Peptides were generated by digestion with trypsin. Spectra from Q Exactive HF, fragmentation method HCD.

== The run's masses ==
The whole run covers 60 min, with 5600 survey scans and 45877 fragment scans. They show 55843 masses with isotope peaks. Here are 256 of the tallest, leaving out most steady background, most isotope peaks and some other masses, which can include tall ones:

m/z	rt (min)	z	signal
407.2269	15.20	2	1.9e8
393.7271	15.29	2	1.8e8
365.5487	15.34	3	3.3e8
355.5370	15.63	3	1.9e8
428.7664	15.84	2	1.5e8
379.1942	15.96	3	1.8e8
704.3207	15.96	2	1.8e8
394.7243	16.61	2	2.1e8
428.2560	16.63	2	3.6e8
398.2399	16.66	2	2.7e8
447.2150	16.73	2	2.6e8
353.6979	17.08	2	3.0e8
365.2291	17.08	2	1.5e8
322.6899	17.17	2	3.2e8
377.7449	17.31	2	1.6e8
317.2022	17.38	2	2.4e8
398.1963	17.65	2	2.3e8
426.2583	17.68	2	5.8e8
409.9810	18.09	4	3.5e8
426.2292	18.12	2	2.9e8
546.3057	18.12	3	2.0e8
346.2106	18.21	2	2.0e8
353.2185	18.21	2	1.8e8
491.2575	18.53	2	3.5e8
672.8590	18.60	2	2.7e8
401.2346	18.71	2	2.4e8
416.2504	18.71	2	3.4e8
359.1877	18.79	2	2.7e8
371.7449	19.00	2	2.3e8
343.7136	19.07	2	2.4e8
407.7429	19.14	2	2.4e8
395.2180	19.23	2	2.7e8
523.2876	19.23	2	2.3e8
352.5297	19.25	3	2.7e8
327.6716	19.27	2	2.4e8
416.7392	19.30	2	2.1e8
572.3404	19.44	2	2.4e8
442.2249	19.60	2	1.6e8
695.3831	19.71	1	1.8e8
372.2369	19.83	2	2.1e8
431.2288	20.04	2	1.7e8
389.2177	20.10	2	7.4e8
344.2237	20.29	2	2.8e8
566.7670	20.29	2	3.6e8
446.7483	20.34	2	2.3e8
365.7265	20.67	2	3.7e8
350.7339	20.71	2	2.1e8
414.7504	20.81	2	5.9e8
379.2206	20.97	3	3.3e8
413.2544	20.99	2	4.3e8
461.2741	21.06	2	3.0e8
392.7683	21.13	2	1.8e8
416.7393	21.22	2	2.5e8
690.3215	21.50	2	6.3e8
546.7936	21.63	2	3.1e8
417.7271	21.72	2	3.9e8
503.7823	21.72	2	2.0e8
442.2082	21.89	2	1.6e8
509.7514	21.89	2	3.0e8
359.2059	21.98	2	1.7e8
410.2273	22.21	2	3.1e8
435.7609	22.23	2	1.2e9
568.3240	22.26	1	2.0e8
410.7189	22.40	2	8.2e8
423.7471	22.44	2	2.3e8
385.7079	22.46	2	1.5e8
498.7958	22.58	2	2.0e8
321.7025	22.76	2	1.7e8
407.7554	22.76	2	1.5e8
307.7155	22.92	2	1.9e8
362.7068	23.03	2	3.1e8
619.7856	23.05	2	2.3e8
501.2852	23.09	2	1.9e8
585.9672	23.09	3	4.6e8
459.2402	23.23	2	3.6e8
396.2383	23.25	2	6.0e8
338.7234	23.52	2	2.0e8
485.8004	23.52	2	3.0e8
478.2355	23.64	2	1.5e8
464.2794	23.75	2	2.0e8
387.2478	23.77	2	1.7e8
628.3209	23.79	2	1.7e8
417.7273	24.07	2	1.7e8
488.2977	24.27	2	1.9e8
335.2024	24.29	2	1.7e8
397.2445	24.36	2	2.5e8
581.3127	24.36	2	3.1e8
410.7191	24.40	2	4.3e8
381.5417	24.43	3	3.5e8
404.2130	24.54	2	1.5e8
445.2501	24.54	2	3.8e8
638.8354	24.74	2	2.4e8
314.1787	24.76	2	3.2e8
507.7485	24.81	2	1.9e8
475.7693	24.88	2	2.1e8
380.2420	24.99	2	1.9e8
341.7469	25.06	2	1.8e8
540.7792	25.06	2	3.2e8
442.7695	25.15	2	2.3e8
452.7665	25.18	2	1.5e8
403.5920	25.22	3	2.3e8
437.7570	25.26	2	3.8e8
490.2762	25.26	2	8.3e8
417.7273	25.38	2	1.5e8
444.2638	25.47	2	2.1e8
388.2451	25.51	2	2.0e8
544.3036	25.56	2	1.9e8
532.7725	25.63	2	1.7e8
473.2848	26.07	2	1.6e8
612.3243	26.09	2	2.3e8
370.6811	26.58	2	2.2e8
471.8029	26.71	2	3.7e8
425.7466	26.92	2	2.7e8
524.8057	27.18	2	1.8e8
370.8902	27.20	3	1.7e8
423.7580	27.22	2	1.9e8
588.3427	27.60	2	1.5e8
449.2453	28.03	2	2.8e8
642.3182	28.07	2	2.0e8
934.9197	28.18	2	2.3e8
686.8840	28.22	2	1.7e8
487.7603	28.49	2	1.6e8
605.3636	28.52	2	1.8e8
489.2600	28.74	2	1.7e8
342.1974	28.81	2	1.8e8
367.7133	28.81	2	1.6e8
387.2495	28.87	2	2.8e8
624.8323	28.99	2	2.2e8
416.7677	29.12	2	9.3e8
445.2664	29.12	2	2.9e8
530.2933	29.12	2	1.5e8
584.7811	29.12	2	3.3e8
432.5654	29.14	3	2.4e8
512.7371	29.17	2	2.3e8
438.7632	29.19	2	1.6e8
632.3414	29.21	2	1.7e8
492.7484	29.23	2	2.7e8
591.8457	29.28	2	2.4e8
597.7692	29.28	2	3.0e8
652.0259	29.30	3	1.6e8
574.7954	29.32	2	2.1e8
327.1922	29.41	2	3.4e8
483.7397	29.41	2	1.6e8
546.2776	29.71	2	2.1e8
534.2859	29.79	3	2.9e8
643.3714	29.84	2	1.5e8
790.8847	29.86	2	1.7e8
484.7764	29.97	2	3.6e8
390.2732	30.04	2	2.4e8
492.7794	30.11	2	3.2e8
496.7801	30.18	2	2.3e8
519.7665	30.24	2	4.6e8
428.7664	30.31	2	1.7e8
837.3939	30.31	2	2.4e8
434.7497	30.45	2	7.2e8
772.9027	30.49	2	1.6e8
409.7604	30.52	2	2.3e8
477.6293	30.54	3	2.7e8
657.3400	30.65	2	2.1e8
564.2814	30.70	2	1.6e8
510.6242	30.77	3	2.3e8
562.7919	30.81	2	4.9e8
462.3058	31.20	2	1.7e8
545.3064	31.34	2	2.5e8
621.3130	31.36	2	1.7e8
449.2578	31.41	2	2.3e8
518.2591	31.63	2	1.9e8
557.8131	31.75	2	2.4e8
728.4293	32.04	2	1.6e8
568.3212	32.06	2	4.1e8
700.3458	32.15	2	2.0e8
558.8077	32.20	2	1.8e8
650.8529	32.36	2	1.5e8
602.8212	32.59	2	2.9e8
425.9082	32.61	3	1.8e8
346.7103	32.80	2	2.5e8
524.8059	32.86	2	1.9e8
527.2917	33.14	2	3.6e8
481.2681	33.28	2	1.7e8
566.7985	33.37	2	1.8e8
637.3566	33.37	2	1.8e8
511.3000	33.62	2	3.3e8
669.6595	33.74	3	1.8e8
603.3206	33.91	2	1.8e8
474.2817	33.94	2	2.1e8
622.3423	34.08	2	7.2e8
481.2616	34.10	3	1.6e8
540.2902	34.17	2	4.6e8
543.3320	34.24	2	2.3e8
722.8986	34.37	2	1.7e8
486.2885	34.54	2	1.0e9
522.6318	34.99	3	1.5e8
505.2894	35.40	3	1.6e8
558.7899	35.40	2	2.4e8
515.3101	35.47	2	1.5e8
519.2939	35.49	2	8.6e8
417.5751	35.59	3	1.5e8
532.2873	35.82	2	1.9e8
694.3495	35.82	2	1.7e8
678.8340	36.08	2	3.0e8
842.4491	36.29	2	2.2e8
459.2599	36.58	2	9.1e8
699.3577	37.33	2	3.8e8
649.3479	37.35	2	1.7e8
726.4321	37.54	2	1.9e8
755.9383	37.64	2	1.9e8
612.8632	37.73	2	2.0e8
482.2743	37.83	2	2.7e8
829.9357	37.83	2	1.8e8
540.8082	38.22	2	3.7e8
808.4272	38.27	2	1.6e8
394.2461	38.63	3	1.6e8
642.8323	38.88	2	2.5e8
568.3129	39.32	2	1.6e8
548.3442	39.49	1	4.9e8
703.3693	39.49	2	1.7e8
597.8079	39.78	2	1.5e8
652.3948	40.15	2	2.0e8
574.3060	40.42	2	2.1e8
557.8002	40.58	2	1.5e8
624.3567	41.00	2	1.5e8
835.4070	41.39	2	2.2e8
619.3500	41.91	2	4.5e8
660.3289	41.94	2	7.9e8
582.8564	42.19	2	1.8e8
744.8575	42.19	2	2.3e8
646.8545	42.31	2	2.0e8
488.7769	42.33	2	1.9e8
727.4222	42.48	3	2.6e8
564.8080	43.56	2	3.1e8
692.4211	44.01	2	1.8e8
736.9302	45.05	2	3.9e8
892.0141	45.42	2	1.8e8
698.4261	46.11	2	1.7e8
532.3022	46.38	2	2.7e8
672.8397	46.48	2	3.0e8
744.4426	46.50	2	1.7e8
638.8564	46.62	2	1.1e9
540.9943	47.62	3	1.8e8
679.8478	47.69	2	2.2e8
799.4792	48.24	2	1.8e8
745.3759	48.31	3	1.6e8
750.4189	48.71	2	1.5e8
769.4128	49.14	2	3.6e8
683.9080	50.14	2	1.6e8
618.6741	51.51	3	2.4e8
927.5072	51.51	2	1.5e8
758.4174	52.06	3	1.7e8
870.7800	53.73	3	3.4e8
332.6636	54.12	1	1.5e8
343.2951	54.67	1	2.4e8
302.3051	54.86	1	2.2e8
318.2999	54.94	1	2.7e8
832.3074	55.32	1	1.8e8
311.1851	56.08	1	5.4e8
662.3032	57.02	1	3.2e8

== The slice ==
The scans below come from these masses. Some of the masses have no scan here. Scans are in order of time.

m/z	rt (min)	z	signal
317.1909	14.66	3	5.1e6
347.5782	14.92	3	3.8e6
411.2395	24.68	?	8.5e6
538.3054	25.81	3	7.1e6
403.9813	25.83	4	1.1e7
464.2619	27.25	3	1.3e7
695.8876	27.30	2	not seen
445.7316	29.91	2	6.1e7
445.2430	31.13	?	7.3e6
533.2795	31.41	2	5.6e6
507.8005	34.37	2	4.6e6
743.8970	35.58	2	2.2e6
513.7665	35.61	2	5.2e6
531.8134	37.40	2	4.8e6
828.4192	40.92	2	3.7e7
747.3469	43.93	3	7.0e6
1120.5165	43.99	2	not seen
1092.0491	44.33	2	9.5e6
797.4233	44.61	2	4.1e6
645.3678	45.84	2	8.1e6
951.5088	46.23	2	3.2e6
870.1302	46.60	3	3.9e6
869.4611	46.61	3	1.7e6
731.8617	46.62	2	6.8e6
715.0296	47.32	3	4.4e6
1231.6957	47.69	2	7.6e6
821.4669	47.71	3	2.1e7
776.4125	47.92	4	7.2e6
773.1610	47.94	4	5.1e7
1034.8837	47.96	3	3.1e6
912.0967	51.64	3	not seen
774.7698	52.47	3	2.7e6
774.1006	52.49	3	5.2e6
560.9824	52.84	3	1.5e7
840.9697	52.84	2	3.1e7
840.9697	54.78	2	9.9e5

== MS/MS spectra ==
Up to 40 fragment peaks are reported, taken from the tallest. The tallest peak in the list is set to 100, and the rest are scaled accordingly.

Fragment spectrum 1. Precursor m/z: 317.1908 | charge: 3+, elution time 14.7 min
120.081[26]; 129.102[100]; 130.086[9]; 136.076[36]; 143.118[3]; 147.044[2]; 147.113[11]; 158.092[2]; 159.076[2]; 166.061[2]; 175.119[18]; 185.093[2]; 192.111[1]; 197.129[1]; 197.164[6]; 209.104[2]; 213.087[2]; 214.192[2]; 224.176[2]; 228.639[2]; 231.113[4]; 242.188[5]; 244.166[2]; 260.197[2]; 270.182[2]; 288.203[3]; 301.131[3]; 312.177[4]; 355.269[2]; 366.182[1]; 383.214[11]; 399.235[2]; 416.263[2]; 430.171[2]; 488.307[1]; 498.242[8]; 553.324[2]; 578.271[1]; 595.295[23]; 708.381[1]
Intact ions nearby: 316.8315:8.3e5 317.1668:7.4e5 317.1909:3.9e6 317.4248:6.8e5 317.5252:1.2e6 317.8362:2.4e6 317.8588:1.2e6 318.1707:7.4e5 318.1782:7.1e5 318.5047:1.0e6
Matched peaks:
y1 +R 175.119
y2 +H 312.177
y3 +A 383.214
y3++ 192.111
y4 +D 498.242
y5 +P 595.295
y6 +I 708.381
b2 +IK 242.188
b3 +I 355.269
y1-NH3 158.092
y5-NH3 578.271
b2-H2O 224.176
a2 214.192
Plausible peptides:
#1 IKIPDAHR (firm, 98%)

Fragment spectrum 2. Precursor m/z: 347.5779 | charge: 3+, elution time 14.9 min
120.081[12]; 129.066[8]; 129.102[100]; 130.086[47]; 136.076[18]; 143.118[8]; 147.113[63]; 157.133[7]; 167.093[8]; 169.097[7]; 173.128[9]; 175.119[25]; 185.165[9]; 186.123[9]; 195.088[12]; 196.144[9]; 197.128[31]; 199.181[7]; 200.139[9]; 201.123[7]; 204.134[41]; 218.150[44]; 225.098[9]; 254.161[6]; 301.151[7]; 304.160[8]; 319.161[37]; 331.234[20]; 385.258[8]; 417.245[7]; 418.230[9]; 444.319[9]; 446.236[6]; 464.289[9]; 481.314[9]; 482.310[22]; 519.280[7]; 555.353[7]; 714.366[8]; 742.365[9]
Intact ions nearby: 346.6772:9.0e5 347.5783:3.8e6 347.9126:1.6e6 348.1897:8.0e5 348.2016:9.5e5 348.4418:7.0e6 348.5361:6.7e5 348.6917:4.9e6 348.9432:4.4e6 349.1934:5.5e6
Matched peaks:
y1 +K 147.113
y2 +A 218.150
y3 +I 331.234
y4 +I 444.319
b2++ +KK 129.102
y1-NH3 130.086
y2-H2O 200.139
y2-NH3 201.123
y5-NH3 555.353
Plausible peptides:
#1 KKIVQIIAK (firm, 99%)

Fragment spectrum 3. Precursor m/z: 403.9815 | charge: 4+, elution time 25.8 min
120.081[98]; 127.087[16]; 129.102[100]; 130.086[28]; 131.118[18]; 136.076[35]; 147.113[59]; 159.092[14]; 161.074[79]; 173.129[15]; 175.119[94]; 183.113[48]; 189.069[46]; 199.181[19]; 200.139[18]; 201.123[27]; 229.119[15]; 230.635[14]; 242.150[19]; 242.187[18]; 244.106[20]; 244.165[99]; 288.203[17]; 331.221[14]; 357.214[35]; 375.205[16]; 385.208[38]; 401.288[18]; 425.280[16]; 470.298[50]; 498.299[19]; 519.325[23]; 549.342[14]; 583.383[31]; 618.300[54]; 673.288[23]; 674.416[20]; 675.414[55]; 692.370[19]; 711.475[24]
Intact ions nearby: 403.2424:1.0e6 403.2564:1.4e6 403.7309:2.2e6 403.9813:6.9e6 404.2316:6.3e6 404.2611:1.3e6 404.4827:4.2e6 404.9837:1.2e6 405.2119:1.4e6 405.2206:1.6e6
Matched peaks:
y1 +R 175.119
y2 +R 331.221
y3++ +E 230.635
b2 +LK 242.187
b3 +D 357.214
b4 +I 470.298
b5 +L 583.383
y5-NH3 673.288
Plausible peptides:
#1 LKDILLQVDDERR (firm, 99%)

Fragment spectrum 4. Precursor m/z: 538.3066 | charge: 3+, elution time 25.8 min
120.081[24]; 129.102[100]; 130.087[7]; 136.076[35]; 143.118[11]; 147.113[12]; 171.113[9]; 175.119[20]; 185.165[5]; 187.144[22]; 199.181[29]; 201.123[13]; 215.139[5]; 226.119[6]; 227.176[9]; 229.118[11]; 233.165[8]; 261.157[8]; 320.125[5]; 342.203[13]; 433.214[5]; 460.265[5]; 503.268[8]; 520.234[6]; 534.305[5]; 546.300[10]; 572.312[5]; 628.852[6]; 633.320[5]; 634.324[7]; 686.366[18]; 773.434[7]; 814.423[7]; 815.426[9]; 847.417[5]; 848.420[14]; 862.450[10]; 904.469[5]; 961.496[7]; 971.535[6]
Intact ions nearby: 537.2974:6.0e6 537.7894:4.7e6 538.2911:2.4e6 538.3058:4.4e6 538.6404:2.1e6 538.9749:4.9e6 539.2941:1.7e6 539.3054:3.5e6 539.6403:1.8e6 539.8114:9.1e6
Matched peaks:
y1 +R 175.119
y3 +ER 460.265
y9++ 572.312
y10++ +I 628.852
y11++ +D 686.366
Plausible peptides:
#1 LKDILLQVDDERR (good, 90%)

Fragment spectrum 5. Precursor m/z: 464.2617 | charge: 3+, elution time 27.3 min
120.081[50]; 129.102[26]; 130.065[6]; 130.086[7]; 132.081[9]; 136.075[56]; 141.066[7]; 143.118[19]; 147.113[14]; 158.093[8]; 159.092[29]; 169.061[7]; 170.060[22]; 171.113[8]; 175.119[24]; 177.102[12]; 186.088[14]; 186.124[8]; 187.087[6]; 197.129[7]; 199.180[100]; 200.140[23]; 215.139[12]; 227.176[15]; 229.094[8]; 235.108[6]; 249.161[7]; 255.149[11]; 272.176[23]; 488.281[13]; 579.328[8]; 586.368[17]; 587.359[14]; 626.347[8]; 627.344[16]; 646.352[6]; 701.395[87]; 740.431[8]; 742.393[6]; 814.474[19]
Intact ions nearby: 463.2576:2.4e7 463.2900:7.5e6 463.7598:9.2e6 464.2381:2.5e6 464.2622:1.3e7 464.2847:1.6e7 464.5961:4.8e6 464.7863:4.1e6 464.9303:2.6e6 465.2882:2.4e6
Matched peaks:
y1 +K 147.113
y4 +NNL 488.281
y5 +V 587.359
y1-H2O 129.102
y1-NH3 130.086
imm(F) 120.081
Plausible peptides:
#1 TKDFVNVVNNLK (good, 90%)

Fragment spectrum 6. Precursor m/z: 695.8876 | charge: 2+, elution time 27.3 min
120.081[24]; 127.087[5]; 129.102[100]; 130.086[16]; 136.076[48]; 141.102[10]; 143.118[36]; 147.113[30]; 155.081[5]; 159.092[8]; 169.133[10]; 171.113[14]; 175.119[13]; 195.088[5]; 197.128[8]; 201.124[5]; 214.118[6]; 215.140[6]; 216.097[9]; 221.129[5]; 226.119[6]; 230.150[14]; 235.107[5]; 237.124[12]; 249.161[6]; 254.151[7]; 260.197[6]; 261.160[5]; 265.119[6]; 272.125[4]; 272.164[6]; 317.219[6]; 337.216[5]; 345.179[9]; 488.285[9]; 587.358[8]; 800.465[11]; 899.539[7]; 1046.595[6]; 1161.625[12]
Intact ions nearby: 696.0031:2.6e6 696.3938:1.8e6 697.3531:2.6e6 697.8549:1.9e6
Same neutral mass as scan 5, at another charge and at about the same time. Shared peaks include that scan's y1, y4 and y5.
Matched peaks:
y1 +K 147.113
y2 +L 260.197
y4 +NN 488.285
y5 +V 587.358
y7 +NV 800.465
y8 +V 899.539
y9 +F 1046.595
y10 +D 1161.625
b2 +TK 230.150
b3 +D 345.179
y1-H2O 129.102
y1-NH3 130.086
imm(F) 120.081
Plausible peptides:
#1 TKDFVNVVNNLK (firm, 99%)

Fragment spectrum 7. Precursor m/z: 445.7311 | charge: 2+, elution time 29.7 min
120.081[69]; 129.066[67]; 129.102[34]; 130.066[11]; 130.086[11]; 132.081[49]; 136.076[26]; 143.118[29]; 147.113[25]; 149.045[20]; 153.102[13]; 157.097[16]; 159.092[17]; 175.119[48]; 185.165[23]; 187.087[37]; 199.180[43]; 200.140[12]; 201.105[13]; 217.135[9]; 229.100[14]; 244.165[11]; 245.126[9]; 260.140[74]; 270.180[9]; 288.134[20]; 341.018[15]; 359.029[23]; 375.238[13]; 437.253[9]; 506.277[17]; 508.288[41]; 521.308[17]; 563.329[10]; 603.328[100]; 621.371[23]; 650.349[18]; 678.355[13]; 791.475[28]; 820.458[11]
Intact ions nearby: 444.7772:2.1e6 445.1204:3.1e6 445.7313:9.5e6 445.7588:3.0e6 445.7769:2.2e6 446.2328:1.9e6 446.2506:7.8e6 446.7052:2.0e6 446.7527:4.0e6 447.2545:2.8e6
Matched peaks:
y1 +R 175.119
y3 +LS 375.238
y4 +M 506.277
y5 +P 603.328
b2 +TW 288.134
y2-NH3 245.126
a2 260.140
imm(W) 159.092
Plausible peptides:
#1 TWPMLSR (fair, 65%)
#2 something unlisted (speculative, 35%)

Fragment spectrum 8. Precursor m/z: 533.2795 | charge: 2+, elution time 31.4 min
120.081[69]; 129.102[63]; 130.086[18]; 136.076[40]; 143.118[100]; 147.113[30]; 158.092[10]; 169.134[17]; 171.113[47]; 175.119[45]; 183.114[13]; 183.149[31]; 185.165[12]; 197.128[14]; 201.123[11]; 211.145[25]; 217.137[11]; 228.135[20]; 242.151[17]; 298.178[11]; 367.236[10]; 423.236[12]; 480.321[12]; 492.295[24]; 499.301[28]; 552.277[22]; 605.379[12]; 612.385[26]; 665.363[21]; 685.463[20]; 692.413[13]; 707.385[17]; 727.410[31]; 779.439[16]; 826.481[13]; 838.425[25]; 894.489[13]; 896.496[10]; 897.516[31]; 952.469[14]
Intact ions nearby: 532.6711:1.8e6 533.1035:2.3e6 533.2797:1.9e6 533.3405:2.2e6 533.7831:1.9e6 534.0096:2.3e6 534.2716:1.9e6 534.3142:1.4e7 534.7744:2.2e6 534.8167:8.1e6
Matched peaks:
y1 +R 175.119
y4 +FGL 492.295
y6 +NT 707.385
y7 +M 838.425
y8 +N 952.469
b2 +LN 228.135
y1-NH3 158.092
imm(F) 120.081
Plausible peptides:
#1 LNMNTFGLR (good, 90%)

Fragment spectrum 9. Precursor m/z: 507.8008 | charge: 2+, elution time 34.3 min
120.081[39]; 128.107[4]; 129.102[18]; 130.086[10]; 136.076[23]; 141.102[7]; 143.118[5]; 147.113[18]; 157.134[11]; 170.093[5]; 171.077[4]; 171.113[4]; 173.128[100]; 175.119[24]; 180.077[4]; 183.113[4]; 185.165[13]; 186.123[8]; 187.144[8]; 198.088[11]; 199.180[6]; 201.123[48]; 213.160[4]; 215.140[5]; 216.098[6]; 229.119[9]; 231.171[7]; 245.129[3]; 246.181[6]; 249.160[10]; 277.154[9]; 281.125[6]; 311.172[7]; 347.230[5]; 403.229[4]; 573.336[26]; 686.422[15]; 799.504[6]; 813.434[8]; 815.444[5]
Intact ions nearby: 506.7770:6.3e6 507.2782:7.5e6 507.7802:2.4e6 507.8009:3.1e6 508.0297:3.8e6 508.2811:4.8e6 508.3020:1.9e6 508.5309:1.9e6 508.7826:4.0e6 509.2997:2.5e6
Matched peaks:
y1 +R 175.119
y3 +LD 403.229
y5 +GI 573.336
y6 +I 686.422
y7 +I 799.504
b2 +QS 216.098
b2-H2O 198.088
b3-H2O 311.172
Plausible peptides:
#1 QSIIGILDR (firm, 99%)

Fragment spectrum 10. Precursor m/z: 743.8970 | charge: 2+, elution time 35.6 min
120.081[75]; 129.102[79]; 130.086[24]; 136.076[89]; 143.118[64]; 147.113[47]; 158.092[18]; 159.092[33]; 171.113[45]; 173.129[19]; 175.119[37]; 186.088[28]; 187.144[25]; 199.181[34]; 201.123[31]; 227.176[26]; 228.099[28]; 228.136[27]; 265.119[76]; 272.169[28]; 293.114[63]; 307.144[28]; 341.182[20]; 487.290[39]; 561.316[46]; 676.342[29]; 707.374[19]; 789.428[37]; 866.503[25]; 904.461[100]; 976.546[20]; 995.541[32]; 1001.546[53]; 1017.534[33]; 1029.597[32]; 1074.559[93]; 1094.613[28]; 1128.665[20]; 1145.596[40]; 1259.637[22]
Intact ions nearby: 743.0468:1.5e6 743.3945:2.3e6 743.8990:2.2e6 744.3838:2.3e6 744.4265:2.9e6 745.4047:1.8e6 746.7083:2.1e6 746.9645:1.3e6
Matched peaks: -
Plausible peptides: no reliable match

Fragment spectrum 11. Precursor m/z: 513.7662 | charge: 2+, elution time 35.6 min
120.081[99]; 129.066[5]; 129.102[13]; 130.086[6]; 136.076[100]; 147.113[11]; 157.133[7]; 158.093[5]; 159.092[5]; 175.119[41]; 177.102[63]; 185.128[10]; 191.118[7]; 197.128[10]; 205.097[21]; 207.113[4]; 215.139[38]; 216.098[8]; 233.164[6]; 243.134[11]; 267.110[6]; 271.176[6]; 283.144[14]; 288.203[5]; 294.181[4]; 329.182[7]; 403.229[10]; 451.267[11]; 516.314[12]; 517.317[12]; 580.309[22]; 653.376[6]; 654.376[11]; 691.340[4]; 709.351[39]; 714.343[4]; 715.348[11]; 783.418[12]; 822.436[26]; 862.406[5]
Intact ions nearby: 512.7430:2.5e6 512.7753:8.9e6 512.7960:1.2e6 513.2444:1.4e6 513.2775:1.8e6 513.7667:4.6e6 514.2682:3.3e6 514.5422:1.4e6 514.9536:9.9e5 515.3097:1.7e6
Matched peaks:
y1 +R 175.119
y2 +L 288.203
y3 +Y 451.267
y4 +E 580.309
y5 +E 709.351
y6 +L 822.436
b2 +GF 205.097
y1-NH3 158.093
y2-NH3 271.176
y5-H2O 691.340
a2 177.102
int(LE-CO) 215.139
int(LE) 243.134
imm(F) 120.081
imm(Y) 136.076
Plausible peptides:
#1 GFLEEYLR (firm, 99%)

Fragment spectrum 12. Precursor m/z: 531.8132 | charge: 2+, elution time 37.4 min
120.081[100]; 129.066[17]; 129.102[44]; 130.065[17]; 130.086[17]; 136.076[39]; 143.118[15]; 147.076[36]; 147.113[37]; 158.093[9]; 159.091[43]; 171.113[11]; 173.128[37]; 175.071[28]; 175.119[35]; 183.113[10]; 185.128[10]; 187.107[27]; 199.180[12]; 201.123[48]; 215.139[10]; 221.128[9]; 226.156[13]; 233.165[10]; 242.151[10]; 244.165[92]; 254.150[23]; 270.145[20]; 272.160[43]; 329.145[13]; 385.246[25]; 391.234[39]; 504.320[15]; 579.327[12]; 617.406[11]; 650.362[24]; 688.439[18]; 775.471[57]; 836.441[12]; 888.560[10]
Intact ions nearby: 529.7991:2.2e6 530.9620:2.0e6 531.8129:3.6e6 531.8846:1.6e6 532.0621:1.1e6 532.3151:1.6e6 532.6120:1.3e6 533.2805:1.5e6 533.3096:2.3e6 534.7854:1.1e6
Matched peaks:
y1 +K 147.113
y2 +P 244.165
y3 +F 391.234
y4 +L 504.320
y5 +L 617.406
y6 +A 688.439
y7 +S 775.471
y8 +I 888.560
b2 +SS 175.071
y1-H2O 129.102
y1-NH3 130.086
y2-H2O 226.156
b3-H2O 270.145
a2 147.076
int(SI-CO) 173.128
int(SI-H2O) 183.113
int(AL) 185.128
int(SI) 201.123
int(ISA-H2O) 254.150
int(ISA) 272.160
int(ISAL) 385.246
imm(F) 120.081
Plausible peptides:
#1 SSISALLFPK (firm, 99%)

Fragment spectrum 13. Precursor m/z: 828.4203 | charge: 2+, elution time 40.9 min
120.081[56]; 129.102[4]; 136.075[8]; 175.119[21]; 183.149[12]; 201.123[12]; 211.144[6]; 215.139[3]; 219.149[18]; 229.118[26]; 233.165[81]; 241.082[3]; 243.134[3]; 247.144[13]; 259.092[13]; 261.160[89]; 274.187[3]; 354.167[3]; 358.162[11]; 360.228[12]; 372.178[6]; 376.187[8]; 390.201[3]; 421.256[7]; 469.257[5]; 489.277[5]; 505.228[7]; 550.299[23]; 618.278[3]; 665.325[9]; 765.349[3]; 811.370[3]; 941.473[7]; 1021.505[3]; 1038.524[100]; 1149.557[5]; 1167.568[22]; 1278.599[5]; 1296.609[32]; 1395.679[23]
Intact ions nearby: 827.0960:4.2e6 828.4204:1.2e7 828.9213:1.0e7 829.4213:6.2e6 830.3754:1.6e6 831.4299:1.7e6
Matched peaks:
y1 +R 175.119
y2 +V 274.187
y3 +F 421.256
y4 +E 550.299
y5 +D 665.325
y7 +IY 941.473
y8 +P 1038.524
y9 +E 1167.568
y10 +E 1296.609
y11 +V 1395.679
b2 +IF 261.160
b3 +V 360.228
y8-NH3 1021.505
y9-H2O 1149.557
y10-H2O 1278.599
a2 233.165
int(PI-CO) 183.149
int(VE-CO) 201.123
int(PI) 211.144
int(FV-CO) 219.149
int(VE) 229.118
int(EE-H2O) 241.082
int(FV) 247.144
int(EE) 259.092
int(VEE) 358.162
int(FVE) 376.187
int(FVEE) 505.228
int(PIYDE) 618.278
int(PIYDEF) 765.349
imm(F) 120.081
imm(Y) 136.075
Plausible peptides:
#1 IFVEEPIYDEFVR (firm, 99%)

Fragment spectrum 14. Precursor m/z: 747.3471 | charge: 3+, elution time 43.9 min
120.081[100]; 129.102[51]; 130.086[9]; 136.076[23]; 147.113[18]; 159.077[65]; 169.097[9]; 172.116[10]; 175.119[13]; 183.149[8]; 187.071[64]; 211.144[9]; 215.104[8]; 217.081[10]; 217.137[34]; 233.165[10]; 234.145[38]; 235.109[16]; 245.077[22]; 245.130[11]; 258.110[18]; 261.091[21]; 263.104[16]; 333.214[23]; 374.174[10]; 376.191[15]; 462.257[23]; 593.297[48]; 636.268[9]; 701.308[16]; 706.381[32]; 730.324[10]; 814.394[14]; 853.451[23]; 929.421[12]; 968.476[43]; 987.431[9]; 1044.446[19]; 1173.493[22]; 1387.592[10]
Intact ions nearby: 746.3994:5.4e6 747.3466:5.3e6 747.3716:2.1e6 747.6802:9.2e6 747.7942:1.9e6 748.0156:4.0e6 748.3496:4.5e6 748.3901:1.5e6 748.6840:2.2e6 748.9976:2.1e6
Matched peaks:
y1 +K 147.113
y2 +S 234.145
y3 +V 333.214
y4 +E 462.257
y5 +M 593.297
y6 +I 706.381
y7 +F 853.451
y8 +D 968.476
b2 +DA 187.071
b3 +A 258.110
b7 701.308
b8 +I 814.394
b9 +D 929.421
b10 +D 1044.446
b11 +E 1173.493
b13 +VD 1387.592
y1-H2O 129.102
y1-NH3 130.086
a2 159.077
int(VD) 215.104
int(DE-CO) 217.081
int(IM-CO) 217.137
int(DF-CO) 235.109
int(DE) 245.077
int(IM) 245.130
int(ME) 261.091
int(DF) 263.104
int(IME) 374.174
imm(F) 120.081
Plausible peptides:
#1 DAAGEKEIDDEVDFIMEVSK (firm, 99%)

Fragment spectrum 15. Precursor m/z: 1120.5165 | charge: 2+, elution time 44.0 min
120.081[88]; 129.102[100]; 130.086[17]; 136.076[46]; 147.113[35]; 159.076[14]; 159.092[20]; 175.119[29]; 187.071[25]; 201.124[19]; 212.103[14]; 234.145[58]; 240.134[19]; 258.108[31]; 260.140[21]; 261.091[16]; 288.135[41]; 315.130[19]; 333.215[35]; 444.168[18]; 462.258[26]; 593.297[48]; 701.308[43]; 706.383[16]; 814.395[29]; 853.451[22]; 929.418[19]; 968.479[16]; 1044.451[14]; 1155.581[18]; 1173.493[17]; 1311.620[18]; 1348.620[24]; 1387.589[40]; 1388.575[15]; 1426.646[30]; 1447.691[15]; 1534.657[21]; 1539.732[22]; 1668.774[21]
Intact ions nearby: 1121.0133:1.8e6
Same neutral mass as scan 14, in a different charge state and at about the same time. Recurring here: that scan's y1, y2, y3, y4, y5, y6, y7 and y8.
Matched peaks:
y1 +K 147.113
y2 +S 234.145
y3 +V 333.215
y4 +E 462.258
y5 +M 593.297
y6 +I 706.383
y7 +F 853.451
y8 +D 968.479
y11 +DEV 1311.620
y12 +D 1426.646
y13 +I 1539.732
y14 +E 1668.774
b2 +DA 187.071
b3 +A 258.108
b4 +G 315.130
b5 +E 444.168
b7 +KE 701.308
b8 +I 814.395
b9 +D 929.418
b10 +D 1044.451
b11 +E 1173.493
b13 +VD 1387.589
b14 +F 1534.657
y1-H2O 129.102
y1-NH3 130.086
a2 159.076
int(ME) 261.091
imm(F) 120.081
Plausible peptides:
#1 DAAGEKEIDDEVDFIMEVSK (firm, 99%)

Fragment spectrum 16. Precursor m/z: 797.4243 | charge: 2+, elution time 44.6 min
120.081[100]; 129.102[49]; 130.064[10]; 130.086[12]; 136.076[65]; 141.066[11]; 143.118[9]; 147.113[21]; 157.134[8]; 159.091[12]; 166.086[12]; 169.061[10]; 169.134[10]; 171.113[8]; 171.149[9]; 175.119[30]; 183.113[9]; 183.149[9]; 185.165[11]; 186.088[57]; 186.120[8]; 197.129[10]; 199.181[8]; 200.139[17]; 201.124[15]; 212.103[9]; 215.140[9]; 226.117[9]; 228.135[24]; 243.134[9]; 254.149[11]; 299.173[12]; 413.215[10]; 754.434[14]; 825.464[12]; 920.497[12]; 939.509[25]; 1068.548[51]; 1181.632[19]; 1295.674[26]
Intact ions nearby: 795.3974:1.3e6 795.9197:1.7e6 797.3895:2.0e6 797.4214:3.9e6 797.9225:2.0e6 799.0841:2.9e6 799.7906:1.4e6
Matched peaks:
y1 +R 175.119
y7 825.464
y8 +N 939.509
y9 +E 1068.548
y10 +I 1181.632
y11 +N 1295.674
b2 +AN 186.088
b3 +I 299.173
b4 +N 413.215
b2-NH3 169.061
int(TL-H2O) 197.129
int(NI-CO) 200.139
int(TL) 215.140
int(NI) 228.135
int(IE) 243.134
imm(F) 120.081
Plausible peptides:
#1 ANINIENAFFTLAR (firm, 99%)

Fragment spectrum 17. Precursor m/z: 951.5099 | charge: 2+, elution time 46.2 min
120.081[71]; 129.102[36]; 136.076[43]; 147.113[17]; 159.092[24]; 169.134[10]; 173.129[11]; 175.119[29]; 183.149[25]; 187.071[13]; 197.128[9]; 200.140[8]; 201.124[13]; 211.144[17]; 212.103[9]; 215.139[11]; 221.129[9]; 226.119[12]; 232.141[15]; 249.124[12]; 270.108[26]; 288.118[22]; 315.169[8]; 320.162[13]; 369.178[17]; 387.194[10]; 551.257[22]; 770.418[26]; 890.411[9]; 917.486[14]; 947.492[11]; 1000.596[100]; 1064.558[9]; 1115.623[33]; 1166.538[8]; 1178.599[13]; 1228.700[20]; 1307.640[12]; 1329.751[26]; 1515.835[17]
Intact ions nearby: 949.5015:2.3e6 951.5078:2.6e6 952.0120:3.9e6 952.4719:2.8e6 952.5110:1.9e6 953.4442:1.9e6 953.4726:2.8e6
Matched peaks:
y1 +R 175.119
y2 +G 232.141
y9 1000.596
y10 +D 1115.623
y11 +I 1228.700
y12 +T 1329.751
y13 +W 1515.835
b2 +GE 187.071
b3 +T 288.118
b4 +V 387.194
b3-H2O 270.108
b4-H2O 369.178
int(TV-CO) 173.129
int(TI-H2O) 197.128
int(TV) 201.124
int(TI) 215.139
int(PQ) 226.119
imm(F) 120.081
imm(W) 159.092
Plausible peptides:
#1 GETVWTIDPQAVIFIGR (firm, 99%)

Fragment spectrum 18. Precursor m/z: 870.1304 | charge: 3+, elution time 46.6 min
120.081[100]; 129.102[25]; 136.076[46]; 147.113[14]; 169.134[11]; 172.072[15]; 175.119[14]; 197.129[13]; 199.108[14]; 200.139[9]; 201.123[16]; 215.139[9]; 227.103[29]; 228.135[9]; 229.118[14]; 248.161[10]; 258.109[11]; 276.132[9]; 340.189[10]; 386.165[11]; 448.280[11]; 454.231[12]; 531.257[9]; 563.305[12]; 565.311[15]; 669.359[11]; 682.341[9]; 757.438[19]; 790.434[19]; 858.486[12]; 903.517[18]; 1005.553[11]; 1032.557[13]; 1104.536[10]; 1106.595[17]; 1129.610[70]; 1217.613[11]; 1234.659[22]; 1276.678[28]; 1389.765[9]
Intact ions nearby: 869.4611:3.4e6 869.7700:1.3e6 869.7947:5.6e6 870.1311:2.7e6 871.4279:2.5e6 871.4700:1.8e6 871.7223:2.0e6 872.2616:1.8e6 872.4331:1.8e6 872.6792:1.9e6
Matched peaks:
y1 +K 147.113
y2 +T 248.161
y4 +SI 448.280
y5 +D 563.305
y7 +NI 790.434
y8 +I 903.517
y9 +E 1032.557
y10 +P 1129.610
y10++ 565.311
y11 +F 1276.678
y12 +I 1389.765
b2 +GN 172.072
b10 1104.536
b11 +I 1217.613
y1-H2O 129.102
b5-H2O 531.257
int(TL-H2O) 197.129
int(PE-CO) 199.108
int(IN-CO) 200.139
int(SI) 201.123
int(TL) 215.139
int(PE) 227.103
int(IN) 228.135
int(ID) 229.118
int(QE) 258.109
int(PEI) 340.189
int(QEQ) 386.165
int(PEIN) 454.231
int(PEINID) 682.341
imm(F) 120.081
imm(Y) 136.076
Plausible peptides:
#1 GNYTLGIQEQIIFPEINIDSITK picked at isotope +2 (firm, 99%)

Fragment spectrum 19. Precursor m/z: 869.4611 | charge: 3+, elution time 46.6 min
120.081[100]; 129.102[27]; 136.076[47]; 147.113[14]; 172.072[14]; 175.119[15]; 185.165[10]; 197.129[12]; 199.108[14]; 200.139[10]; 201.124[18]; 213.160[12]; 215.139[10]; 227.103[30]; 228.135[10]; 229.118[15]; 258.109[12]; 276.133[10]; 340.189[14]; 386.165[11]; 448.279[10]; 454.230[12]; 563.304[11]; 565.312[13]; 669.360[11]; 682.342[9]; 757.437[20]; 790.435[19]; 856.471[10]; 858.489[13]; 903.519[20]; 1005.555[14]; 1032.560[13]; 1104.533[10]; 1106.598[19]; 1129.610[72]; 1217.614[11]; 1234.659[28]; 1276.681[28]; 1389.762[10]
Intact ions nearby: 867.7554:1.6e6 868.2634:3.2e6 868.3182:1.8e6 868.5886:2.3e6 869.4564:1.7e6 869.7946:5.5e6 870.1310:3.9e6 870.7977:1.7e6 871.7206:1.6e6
Matched peaks:
y1 +K 147.113
y4 +SIT 448.279
y5 +D 563.304
y7 +NI 790.435
y8 +I 903.519
y9 +E 1032.560
y10 +P 1129.610
y10++ 565.312
y11 +F 1276.681
y12 +I 1389.762
b2 +GN 172.072
b10 1104.533
b11 +I 1217.614
y1-H2O 129.102
int(TL-H2O) 197.129
int(PE-CO) 199.108
int(IN-CO) 200.139
int(SI) 201.124
int(TL) 215.139
int(PE) 227.103
int(IN) 228.135
int(ID) 229.118
int(QE) 258.109
int(PEI) 340.189
int(QEQ) 386.165
int(PEIN) 454.230
int(PEINID) 682.342
imm(F) 120.081
imm(Y) 136.076
Plausible peptides:
#1 GNYTLGIQEQIIFPEINIDSITK (firm, 99%)

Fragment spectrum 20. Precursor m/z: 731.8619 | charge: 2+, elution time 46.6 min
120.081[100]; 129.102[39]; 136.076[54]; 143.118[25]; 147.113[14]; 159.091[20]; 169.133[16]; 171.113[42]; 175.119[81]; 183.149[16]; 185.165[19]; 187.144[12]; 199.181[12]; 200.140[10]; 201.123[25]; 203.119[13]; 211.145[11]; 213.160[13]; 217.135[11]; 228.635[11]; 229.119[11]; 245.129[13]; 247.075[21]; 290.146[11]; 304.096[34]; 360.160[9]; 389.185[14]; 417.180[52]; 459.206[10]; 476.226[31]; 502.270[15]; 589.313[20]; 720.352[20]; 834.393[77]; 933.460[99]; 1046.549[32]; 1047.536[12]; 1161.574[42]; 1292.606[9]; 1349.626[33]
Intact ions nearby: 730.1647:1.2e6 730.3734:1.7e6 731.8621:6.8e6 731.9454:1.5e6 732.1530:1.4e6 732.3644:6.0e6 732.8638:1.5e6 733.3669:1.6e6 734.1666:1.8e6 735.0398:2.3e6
Matched peaks:
y1 +R 175.119
y2 +D 290.146
y3 +W 476.226
y4 +I 589.313
y5 +M 720.352
y6 +N 834.393
y7 +V 933.460
y8 +I 1046.549
y9 +D 1161.574
y10 +M 1292.606
y11 +G 1349.626
b2 +IG 171.113
b4 +MD 417.180
a2 143.118
a4 389.185
int(IV-CO) 185.165
int(DI-CO) 201.123
int(IV) 213.160
int(DI) 229.119
int(MD) 247.075
int(GMD) 304.096
int(MDI) 360.160
imm(W) 159.091
Plausible peptides:
#1 IGMDIVNMIWDR (firm, 99%)

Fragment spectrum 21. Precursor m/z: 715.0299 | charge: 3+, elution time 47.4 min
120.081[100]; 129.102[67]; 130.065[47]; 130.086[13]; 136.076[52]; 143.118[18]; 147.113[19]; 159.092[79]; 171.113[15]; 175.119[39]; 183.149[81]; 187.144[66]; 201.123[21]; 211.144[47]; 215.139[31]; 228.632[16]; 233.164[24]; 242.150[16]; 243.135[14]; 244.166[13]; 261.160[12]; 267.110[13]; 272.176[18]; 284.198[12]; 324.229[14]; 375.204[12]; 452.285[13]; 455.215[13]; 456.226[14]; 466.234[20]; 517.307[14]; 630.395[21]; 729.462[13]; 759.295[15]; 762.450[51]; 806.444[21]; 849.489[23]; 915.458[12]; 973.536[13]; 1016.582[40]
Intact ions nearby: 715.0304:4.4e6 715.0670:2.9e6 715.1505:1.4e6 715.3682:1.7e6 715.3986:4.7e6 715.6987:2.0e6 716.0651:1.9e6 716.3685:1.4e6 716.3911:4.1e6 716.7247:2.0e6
Matched peaks:
y1 +R 175.119
y4 +QTL 517.307
y5 +I 630.395
y6 +V 729.462
y8 +ED 973.536
b2 +HE 267.110
b6 759.295
int(PLED) 455.215
imm(F) 120.081
Plausible peptides:
#1 HEETFDLSPLEDVIQTLR picked at isotope +1 (good, 90%)

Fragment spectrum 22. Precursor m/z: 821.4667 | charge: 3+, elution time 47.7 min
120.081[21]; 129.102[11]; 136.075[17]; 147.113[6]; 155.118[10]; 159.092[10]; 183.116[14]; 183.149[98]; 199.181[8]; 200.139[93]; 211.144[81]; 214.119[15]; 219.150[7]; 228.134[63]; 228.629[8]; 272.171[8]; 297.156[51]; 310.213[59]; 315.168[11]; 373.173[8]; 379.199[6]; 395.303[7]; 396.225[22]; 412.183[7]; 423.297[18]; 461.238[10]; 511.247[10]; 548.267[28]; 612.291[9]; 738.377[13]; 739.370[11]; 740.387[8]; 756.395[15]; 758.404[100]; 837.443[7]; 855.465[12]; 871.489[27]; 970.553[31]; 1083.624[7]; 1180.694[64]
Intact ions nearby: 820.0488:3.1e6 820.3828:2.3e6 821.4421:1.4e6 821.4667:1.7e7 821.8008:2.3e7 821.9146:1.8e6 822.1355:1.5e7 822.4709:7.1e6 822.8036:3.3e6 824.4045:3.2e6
Matched peaks:
y1 +K 147.113
y4 +AQD 461.238
y5 +S 548.267
y7 +PI 758.404
y8 +L 871.489
y9 +V 970.553
y10 +I 1083.624
y11 +P 1180.694
b2 +NL 228.134
b3 +S 315.168
b8 756.395
b9 +V 855.465
y1-H2O 129.102
y3-NH3 373.173
y7-H2O 740.387
b3-H2O 297.156
b4-H2O 396.225
b8-H2O 738.377
b8-NH3 739.370
b9-H2O 837.443
a2 200.139
int(IP-CO) 183.149
int(IP) 211.144
int(VN) 214.119
int(PIV) 310.213
int(IPIV) 423.297
Plausible peptides:
#1 NLSVADGVVNLSIPIVLPISAQDK (firm, 99%)

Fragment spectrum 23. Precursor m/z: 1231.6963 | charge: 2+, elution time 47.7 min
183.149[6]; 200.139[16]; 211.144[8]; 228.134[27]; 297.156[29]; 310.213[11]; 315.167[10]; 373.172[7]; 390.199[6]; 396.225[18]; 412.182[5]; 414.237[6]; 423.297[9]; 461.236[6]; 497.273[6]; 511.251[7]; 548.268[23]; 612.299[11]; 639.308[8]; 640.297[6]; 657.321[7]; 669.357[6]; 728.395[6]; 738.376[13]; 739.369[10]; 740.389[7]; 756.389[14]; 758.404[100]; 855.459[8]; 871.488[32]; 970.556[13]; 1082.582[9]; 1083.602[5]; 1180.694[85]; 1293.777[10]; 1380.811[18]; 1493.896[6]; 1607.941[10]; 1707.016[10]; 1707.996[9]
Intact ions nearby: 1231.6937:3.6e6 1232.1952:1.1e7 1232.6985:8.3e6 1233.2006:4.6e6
Same neutral mass as scan 22, at another charge and at about the same time. The peaks in common include scan 22's b8, b9, y4, y5, y7, y8, y9 and y11.
Matched peaks:
y3 +QDK 390.199
y4 +A 461.236
y5 +S 548.268
y7 +PI 758.404
y8 +L 871.488
y9 +V 970.556
y11 +PI 1180.694
y12 +I 1293.777
y13 +S 1380.811
y14 +L 1493.896
y15 +N 1607.941
y16 +V 1707.016
b2 +NL 228.134
b3 +S 315.167
b4 +V 414.237
b7 +ADG 657.321
b8 +V 756.389
b9 +V 855.459
b11 +NL 1082.582
y3-NH3 373.172
y7-H2O 740.389
b3-H2O 297.156
b4-H2O 396.225
b7-H2O 639.308
b7-NH3 640.297
b8-H2O 738.376
b8-NH3 739.369
a2 200.139
a8 728.395
int(IP-CO) 183.149
int(IP) 211.144
int(PIV) 310.213
int(IPIV) 423.297
int(PISAQ) 497.273
int(PISAQD) 612.299
Plausible peptides:
#1 NLSVADGVVNLSIPIVLPISAQDK (firm, 99%)

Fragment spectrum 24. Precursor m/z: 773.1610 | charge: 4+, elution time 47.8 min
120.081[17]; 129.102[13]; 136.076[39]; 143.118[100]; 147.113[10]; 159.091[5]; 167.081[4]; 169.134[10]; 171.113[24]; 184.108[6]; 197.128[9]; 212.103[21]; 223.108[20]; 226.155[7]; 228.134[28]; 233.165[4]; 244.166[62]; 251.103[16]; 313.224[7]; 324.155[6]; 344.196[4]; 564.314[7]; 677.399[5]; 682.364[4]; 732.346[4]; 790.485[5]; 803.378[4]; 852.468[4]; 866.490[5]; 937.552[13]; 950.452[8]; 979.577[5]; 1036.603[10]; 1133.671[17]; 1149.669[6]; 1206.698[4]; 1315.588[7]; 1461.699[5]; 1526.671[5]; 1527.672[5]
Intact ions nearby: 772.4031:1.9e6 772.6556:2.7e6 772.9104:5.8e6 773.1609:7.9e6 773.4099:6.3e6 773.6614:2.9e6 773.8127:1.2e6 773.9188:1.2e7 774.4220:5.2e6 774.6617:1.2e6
Matched peaks:
y1 +K 147.113
y2 +P 244.166
y6 732.346
y7 +A 803.378
y8 +F 950.452
y12 1461.699
b2 +GI 171.113
b3 +G 228.134
b12 1206.698
y1-H2O 129.102
y2-H2O 226.155
a2 143.118
int(PN-CO) 184.108
int(PN) 212.103
int(PPE) 324.155
imm(F) 120.081
imm(W) 159.091
Plausible peptides:
#1 GIGLGFVQHLLALPNPPEWVFAGC[Carbamidomethyl]RDPK picked at isotope +1 (good, 90%)

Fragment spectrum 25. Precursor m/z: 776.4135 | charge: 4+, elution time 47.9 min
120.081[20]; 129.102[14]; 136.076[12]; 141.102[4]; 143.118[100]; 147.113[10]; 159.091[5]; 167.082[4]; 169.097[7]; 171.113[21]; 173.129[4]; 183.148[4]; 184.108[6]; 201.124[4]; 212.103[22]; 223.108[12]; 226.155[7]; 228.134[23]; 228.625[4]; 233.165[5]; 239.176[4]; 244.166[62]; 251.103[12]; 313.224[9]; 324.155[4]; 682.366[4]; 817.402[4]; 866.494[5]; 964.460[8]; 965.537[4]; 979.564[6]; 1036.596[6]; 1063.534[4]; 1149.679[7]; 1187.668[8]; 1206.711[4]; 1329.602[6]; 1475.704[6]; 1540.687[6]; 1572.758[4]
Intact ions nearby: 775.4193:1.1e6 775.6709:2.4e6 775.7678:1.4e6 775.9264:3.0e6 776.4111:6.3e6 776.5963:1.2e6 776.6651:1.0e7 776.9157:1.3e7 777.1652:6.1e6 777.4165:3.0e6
Matched peaks:
y1 +K 147.113
y2 +P 244.166
y7 817.402
y8 +F 964.460
y9 +V 1063.534
y12 +PEW 1475.704
y13 +P 1572.758
b2 +GI 171.113
b3 +G 228.134
b12 1206.711
y1-H2O 129.102
y2-H2O 226.155
a2 143.118
int(PN-CO) 184.108
int(PN) 212.103
int(PPE) 324.155
imm(F) 120.081
imm(W) 159.091
Plausible peptides:
#1 GIGLGFVQHLLALPNPPEWVFAGC[Carbamidomethyl]RD[Methyl]PK (speculative, 25%)
#2 GIGLGFVQHLLALPNPPEWVFAGC[Carbamidomethyl]R[Methyl]DPK (speculative, 10%)
#3 something unlisted (fair, 65%)

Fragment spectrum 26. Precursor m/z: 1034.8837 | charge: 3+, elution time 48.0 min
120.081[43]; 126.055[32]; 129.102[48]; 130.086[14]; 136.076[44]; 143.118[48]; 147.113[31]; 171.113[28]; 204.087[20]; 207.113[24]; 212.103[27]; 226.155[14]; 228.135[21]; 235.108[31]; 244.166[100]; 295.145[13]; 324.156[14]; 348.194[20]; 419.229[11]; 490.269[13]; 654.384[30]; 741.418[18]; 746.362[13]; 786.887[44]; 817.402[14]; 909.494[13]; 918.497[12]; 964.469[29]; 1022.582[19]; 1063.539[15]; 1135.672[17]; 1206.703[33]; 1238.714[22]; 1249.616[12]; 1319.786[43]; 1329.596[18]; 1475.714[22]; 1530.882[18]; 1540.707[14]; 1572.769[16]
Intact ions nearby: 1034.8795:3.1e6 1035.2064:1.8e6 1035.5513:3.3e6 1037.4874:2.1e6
Matched peaks: -
Plausible peptides: unidentified

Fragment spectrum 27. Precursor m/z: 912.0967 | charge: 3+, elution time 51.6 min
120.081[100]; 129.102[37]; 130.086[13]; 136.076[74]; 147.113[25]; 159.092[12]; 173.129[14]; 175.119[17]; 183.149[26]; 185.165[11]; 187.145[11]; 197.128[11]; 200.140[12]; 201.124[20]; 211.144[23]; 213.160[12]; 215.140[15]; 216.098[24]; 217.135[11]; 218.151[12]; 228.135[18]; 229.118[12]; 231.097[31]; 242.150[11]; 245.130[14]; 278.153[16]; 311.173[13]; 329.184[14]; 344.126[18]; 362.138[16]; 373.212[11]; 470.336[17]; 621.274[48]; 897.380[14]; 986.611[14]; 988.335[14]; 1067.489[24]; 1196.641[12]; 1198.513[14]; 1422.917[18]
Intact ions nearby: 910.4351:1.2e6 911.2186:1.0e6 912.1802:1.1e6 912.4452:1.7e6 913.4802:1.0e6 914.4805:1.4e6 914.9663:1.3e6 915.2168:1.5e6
Matched peaks:
y1 +K 147.113
y2 +M 278.153
y5 +PMD 621.274
y7 +FE 897.380
y9 +GL 1067.489
b2 +TE 231.097
b3 +M 362.138
y1-H2O 129.102
y1-NH3 130.086
b3-H2O 344.126
int(VT-CO) 173.129
int(VT) 201.124
int(ML-CO) 217.135
int(ML) 245.130
imm(F) 120.081
imm(Y) 136.076
Plausible peptides:
#1 TEMLAAAADPSVTYLMGLFEPMDMK picked at isotope +2 (good, 90%)

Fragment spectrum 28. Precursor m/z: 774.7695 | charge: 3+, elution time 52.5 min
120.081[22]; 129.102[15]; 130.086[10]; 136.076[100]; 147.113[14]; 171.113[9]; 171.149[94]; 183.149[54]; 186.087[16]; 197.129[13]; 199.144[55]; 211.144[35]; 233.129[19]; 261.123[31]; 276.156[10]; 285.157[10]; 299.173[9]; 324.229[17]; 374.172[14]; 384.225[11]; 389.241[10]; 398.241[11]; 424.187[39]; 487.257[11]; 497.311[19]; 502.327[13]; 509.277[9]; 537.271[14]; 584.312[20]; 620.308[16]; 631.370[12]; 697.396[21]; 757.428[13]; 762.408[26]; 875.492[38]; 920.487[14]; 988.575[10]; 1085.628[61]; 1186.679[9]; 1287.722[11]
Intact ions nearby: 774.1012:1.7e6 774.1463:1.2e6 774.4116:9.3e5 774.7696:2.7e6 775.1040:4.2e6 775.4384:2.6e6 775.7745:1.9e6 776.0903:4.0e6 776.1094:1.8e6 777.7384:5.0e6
Matched peaks:
y1 +K 147.113
y2 +E 276.156
y3 +L 389.241
y4 +L 502.327
y5 +E 631.370
y6 +M 762.408
y7 +I 875.492
y8 +I 988.575
y9 +P 1085.628
y10 +T 1186.679
y11 +T 1287.722
b2 +VV 199.144
b4 +AN 384.225
b5 +L 497.311
b7 +PY 757.428
b8 +Y 920.487
y1-H2O 129.102
y1-NH3 130.086
a2 171.149
int(VA) 171.113
int(LP-CO) 183.149
int(AN) 186.087
int(LP) 211.144
int(PY-CO) 233.129
int(PY) 261.123
int(VAN) 285.157
int(ANL) 299.173
int(PII) 324.229
int(IME) 374.172
int(VANL) 398.241
int(PYY) 424.187
int(IIME) 487.257
int(LPYY) 537.271
int(PIIME) 584.312
int(PIIMEL) 697.396
imm(Y) 136.076
Plausible peptides:
#1 VVANLPYYITTPIIMELLEK picked at isotope +2 (firm, 99%)

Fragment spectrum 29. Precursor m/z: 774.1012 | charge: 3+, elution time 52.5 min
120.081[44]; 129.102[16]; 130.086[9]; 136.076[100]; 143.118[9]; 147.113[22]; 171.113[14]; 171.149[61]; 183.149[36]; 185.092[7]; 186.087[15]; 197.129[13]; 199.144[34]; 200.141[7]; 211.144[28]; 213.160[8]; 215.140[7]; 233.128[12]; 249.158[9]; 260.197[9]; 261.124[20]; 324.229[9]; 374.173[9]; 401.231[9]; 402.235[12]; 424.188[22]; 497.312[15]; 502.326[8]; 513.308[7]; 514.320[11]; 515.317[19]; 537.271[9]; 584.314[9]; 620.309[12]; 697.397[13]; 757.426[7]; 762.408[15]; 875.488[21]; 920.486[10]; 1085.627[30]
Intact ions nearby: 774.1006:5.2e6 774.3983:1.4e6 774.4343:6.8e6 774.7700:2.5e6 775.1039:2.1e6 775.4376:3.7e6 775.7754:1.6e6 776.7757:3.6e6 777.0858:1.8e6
Matched peaks:
y1 +K 147.113
y4 +LLE 502.326
y6 +ME 762.408
y7 +I 875.488
y9 +PI 1085.627
b2 +VV 199.144
b5 +ANL 497.312
b7 +PY 757.426
b8 +Y 920.486
y1-H2O 129.102
y1-NH3 130.086
a2 171.149
int(VA-CO) 143.118
int(VA) 171.113
int(LP-CO) 183.149
int(AN) 186.087
int(IT-H2O) 197.129
int(LP) 211.144
int(IT) 215.140
int(PY-CO) 233.128
int(PY) 261.124
int(PII) 324.229
int(IME) 374.173
int(PYY) 424.188
int(LPYY) 537.271
int(PIIME) 584.314
int(PIIMEL) 697.397
imm(Y) 136.076
Plausible peptides:
#1 VVANLPYYITTPIIMELLEK (good, 90%)

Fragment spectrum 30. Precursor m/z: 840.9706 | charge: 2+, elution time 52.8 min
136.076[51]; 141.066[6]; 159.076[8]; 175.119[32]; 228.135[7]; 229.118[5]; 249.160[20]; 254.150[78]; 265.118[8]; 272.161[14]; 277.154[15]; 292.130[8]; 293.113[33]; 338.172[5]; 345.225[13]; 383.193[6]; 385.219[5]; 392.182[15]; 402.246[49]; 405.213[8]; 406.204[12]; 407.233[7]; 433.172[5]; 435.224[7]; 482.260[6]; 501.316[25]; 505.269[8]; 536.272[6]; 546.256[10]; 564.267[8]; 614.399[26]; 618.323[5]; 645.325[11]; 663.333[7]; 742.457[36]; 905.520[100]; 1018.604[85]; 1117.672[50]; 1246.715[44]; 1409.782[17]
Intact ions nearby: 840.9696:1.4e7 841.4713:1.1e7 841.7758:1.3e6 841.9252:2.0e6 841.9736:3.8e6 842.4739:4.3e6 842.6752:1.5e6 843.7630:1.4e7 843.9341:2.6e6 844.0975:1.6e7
Matched peaks:
y1 +R 175.119
y3 +GL 345.225
y4 +G 402.246
y5 +V 501.316
y6 +L 614.399
y7 +Q 742.457
y8 +Y 905.520
y9 +I 1018.604
y10 +V 1117.672
y11 +E 1246.715
y12 +Y 1409.782
b2 +GT 159.076
b3 +L 272.161
b4 +Y 435.224
b5 +E 564.267
b6 +V 663.333
y4-NH3 385.219
b2-H2O 141.066
b3-H2O 254.150
b5-H2O 546.256
b6-H2O 645.325
a5 536.272
int(GGL) 228.135
int(EV) 229.118
int(LY-CO) 249.160
int(YE-CO) 265.118
int(LY) 277.154
int(YQ) 292.130
int(YE) 293.113
int(YEV) 392.182
int(IYQ) 405.213
int(LYEV) 505.269
imm(Y) 136.076
Plausible peptides:
#1 GTLYEVIYQLVGGLR (firm, 99%)

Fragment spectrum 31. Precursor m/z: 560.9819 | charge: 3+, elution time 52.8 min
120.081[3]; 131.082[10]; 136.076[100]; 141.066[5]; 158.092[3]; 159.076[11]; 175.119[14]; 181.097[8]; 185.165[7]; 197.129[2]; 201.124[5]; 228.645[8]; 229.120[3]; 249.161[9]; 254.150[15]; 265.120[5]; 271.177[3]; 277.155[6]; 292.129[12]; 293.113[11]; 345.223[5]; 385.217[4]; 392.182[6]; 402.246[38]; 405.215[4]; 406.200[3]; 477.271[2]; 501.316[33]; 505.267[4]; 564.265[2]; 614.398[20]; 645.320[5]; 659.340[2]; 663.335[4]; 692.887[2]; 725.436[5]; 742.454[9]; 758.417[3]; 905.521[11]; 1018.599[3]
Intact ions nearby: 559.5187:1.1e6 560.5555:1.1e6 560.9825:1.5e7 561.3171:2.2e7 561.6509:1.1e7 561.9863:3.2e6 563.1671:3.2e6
The same neutral mass as scan 30, in a different charge state and at about the same time. The peaks in common include that scan's y1, y3, y4, y5, y6, y7, y8 and y9.
Matched peaks:
y1 +R 175.119
y3 +GL 345.223
y4 +G 402.246
y5 +V 501.316
y6 +L 614.398
y7 +Q 742.454
y8 +Y 905.521
y9 +I 1018.599
b2 +GT 159.076
b5 +LYE 564.265
b6 +V 663.335
y1-NH3 158.092
y2-NH3 271.177
y4-NH3 385.217
y7-NH3 725.436
b2-H2O 141.066
b3-H2O 254.150
b6-H2O 645.320
b7-H2O 758.417
a2 131.082
int(EV-CO) 201.124
int(EV) 229.120
int(LY-CO) 249.161
int(YE-CO) 265.120
int(LY) 277.155
int(YQ) 292.129
int(YE) 293.113
int(YEV) 392.182
int(IYQ) 405.215
int(LYEV) 505.267
imm(Y) 136.076
Plausible peptides:
#1 GTLYEVIYQLVGGLR (firm, 99%)

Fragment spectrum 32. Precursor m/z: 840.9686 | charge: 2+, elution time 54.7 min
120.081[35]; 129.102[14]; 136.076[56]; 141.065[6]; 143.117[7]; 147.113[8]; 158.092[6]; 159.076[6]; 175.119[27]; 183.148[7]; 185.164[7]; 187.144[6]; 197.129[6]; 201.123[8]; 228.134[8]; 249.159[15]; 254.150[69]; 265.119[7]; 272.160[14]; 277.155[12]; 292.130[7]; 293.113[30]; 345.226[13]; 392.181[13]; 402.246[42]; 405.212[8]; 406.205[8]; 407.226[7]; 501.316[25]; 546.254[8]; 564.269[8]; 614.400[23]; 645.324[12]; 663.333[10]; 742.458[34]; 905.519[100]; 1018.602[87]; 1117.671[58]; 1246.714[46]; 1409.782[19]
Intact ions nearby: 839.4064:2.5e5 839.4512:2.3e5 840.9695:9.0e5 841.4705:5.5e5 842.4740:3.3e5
Same neutral mass as scan 31, in a different charge state, but 2 min later. Recurring here: scan 31's y1, y3, y4, y5, y6, y7, y8 and y9.
Matched peaks:
y1 +R 175.119
y3 +GL 345.226
y4 +G 402.246
y5 +V 501.316
y6 +L 614.400
y7 +Q 742.458
y8 +Y 905.519
y9 +I 1018.602
y10 +V 1117.671
y11 +E 1246.714
y12 +Y 1409.782
b2 +GT 159.076
b3 +L 272.160
b5 +YE 564.269
b6 +V 663.333
y1-NH3 158.092
b2-H2O 141.065
b3-H2O 254.150
b5-H2O 546.254
b6-H2O 645.324
int(GGL) 228.134
int(LY-CO) 249.159
int(YE-CO) 265.119
int(LY) 277.155
int(YQ) 292.130
int(YE) 293.113
int(YEV) 392.181
int(IYQ) 405.212
imm(Y) 136.076
Plausible peptides:
#1 GTLYEVIYQLVGGLR (firm, 99%)

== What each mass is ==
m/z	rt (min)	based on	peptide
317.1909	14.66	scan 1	IKIPDAHR
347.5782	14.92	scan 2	KKIVQIIAK
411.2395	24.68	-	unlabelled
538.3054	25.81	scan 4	LKDILLQVDDERR
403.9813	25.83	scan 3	LKDILLQVDDERR
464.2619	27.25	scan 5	TKDFVNVVNNLK
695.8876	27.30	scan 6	TKDFVNVVNNLK
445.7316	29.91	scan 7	TWPMLSR (uncertain)
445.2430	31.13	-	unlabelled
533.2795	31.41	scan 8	LNMNTFGLR
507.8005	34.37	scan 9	QSIIGILDR
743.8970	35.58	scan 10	unlabelled
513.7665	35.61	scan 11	GFLEEYLR
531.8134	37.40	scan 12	SSISALLFPK
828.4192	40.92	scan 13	IFVEEPIYDEFVR
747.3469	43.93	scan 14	DAAGEKEIDDEVDFIMEVSK
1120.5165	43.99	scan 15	DAAGEKEIDDEVDFIMEVSK
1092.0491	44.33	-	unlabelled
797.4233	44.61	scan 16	ANINIENAFFTLAR
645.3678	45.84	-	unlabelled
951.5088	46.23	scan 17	GETVWTIDPQAVIFIGR
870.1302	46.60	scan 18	GNYTLGIQEQIIFPEINIDSITK picked at isotope +2
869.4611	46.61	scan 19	GNYTLGIQEQIIFPEINIDSITK
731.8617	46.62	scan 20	IGMDIVNMIWDR
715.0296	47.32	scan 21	HEETFDLSPLEDVIQTLR picked at isotope +1
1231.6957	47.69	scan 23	NLSVADGVVNLSIPIVLPISAQDK
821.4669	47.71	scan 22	NLSVADGVVNLSIPIVLPISAQDK
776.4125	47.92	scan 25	GIGLGFVQHLLALPNPPEWVFAGC[Carbamidomethyl]RD[Methyl]PK (only a guess)
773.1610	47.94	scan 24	GIGLGFVQHLLALPNPPEWVFAGC[Carbamidomethyl]RDPK picked at isotope +1
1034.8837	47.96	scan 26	unlabelled
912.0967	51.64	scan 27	TEMLAAAADPSVTYLMGLFEPMDMK picked at isotope +2
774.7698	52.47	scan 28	VVANLPYYITTPIIMELLEK picked at isotope +2
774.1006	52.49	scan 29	VVANLPYYITTPIIMELLEK
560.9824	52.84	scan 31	GTLYEVIYQLVGGLR
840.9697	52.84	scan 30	GTLYEVIYQLVGGLR
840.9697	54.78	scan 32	GTLYEVIYQLVGGLR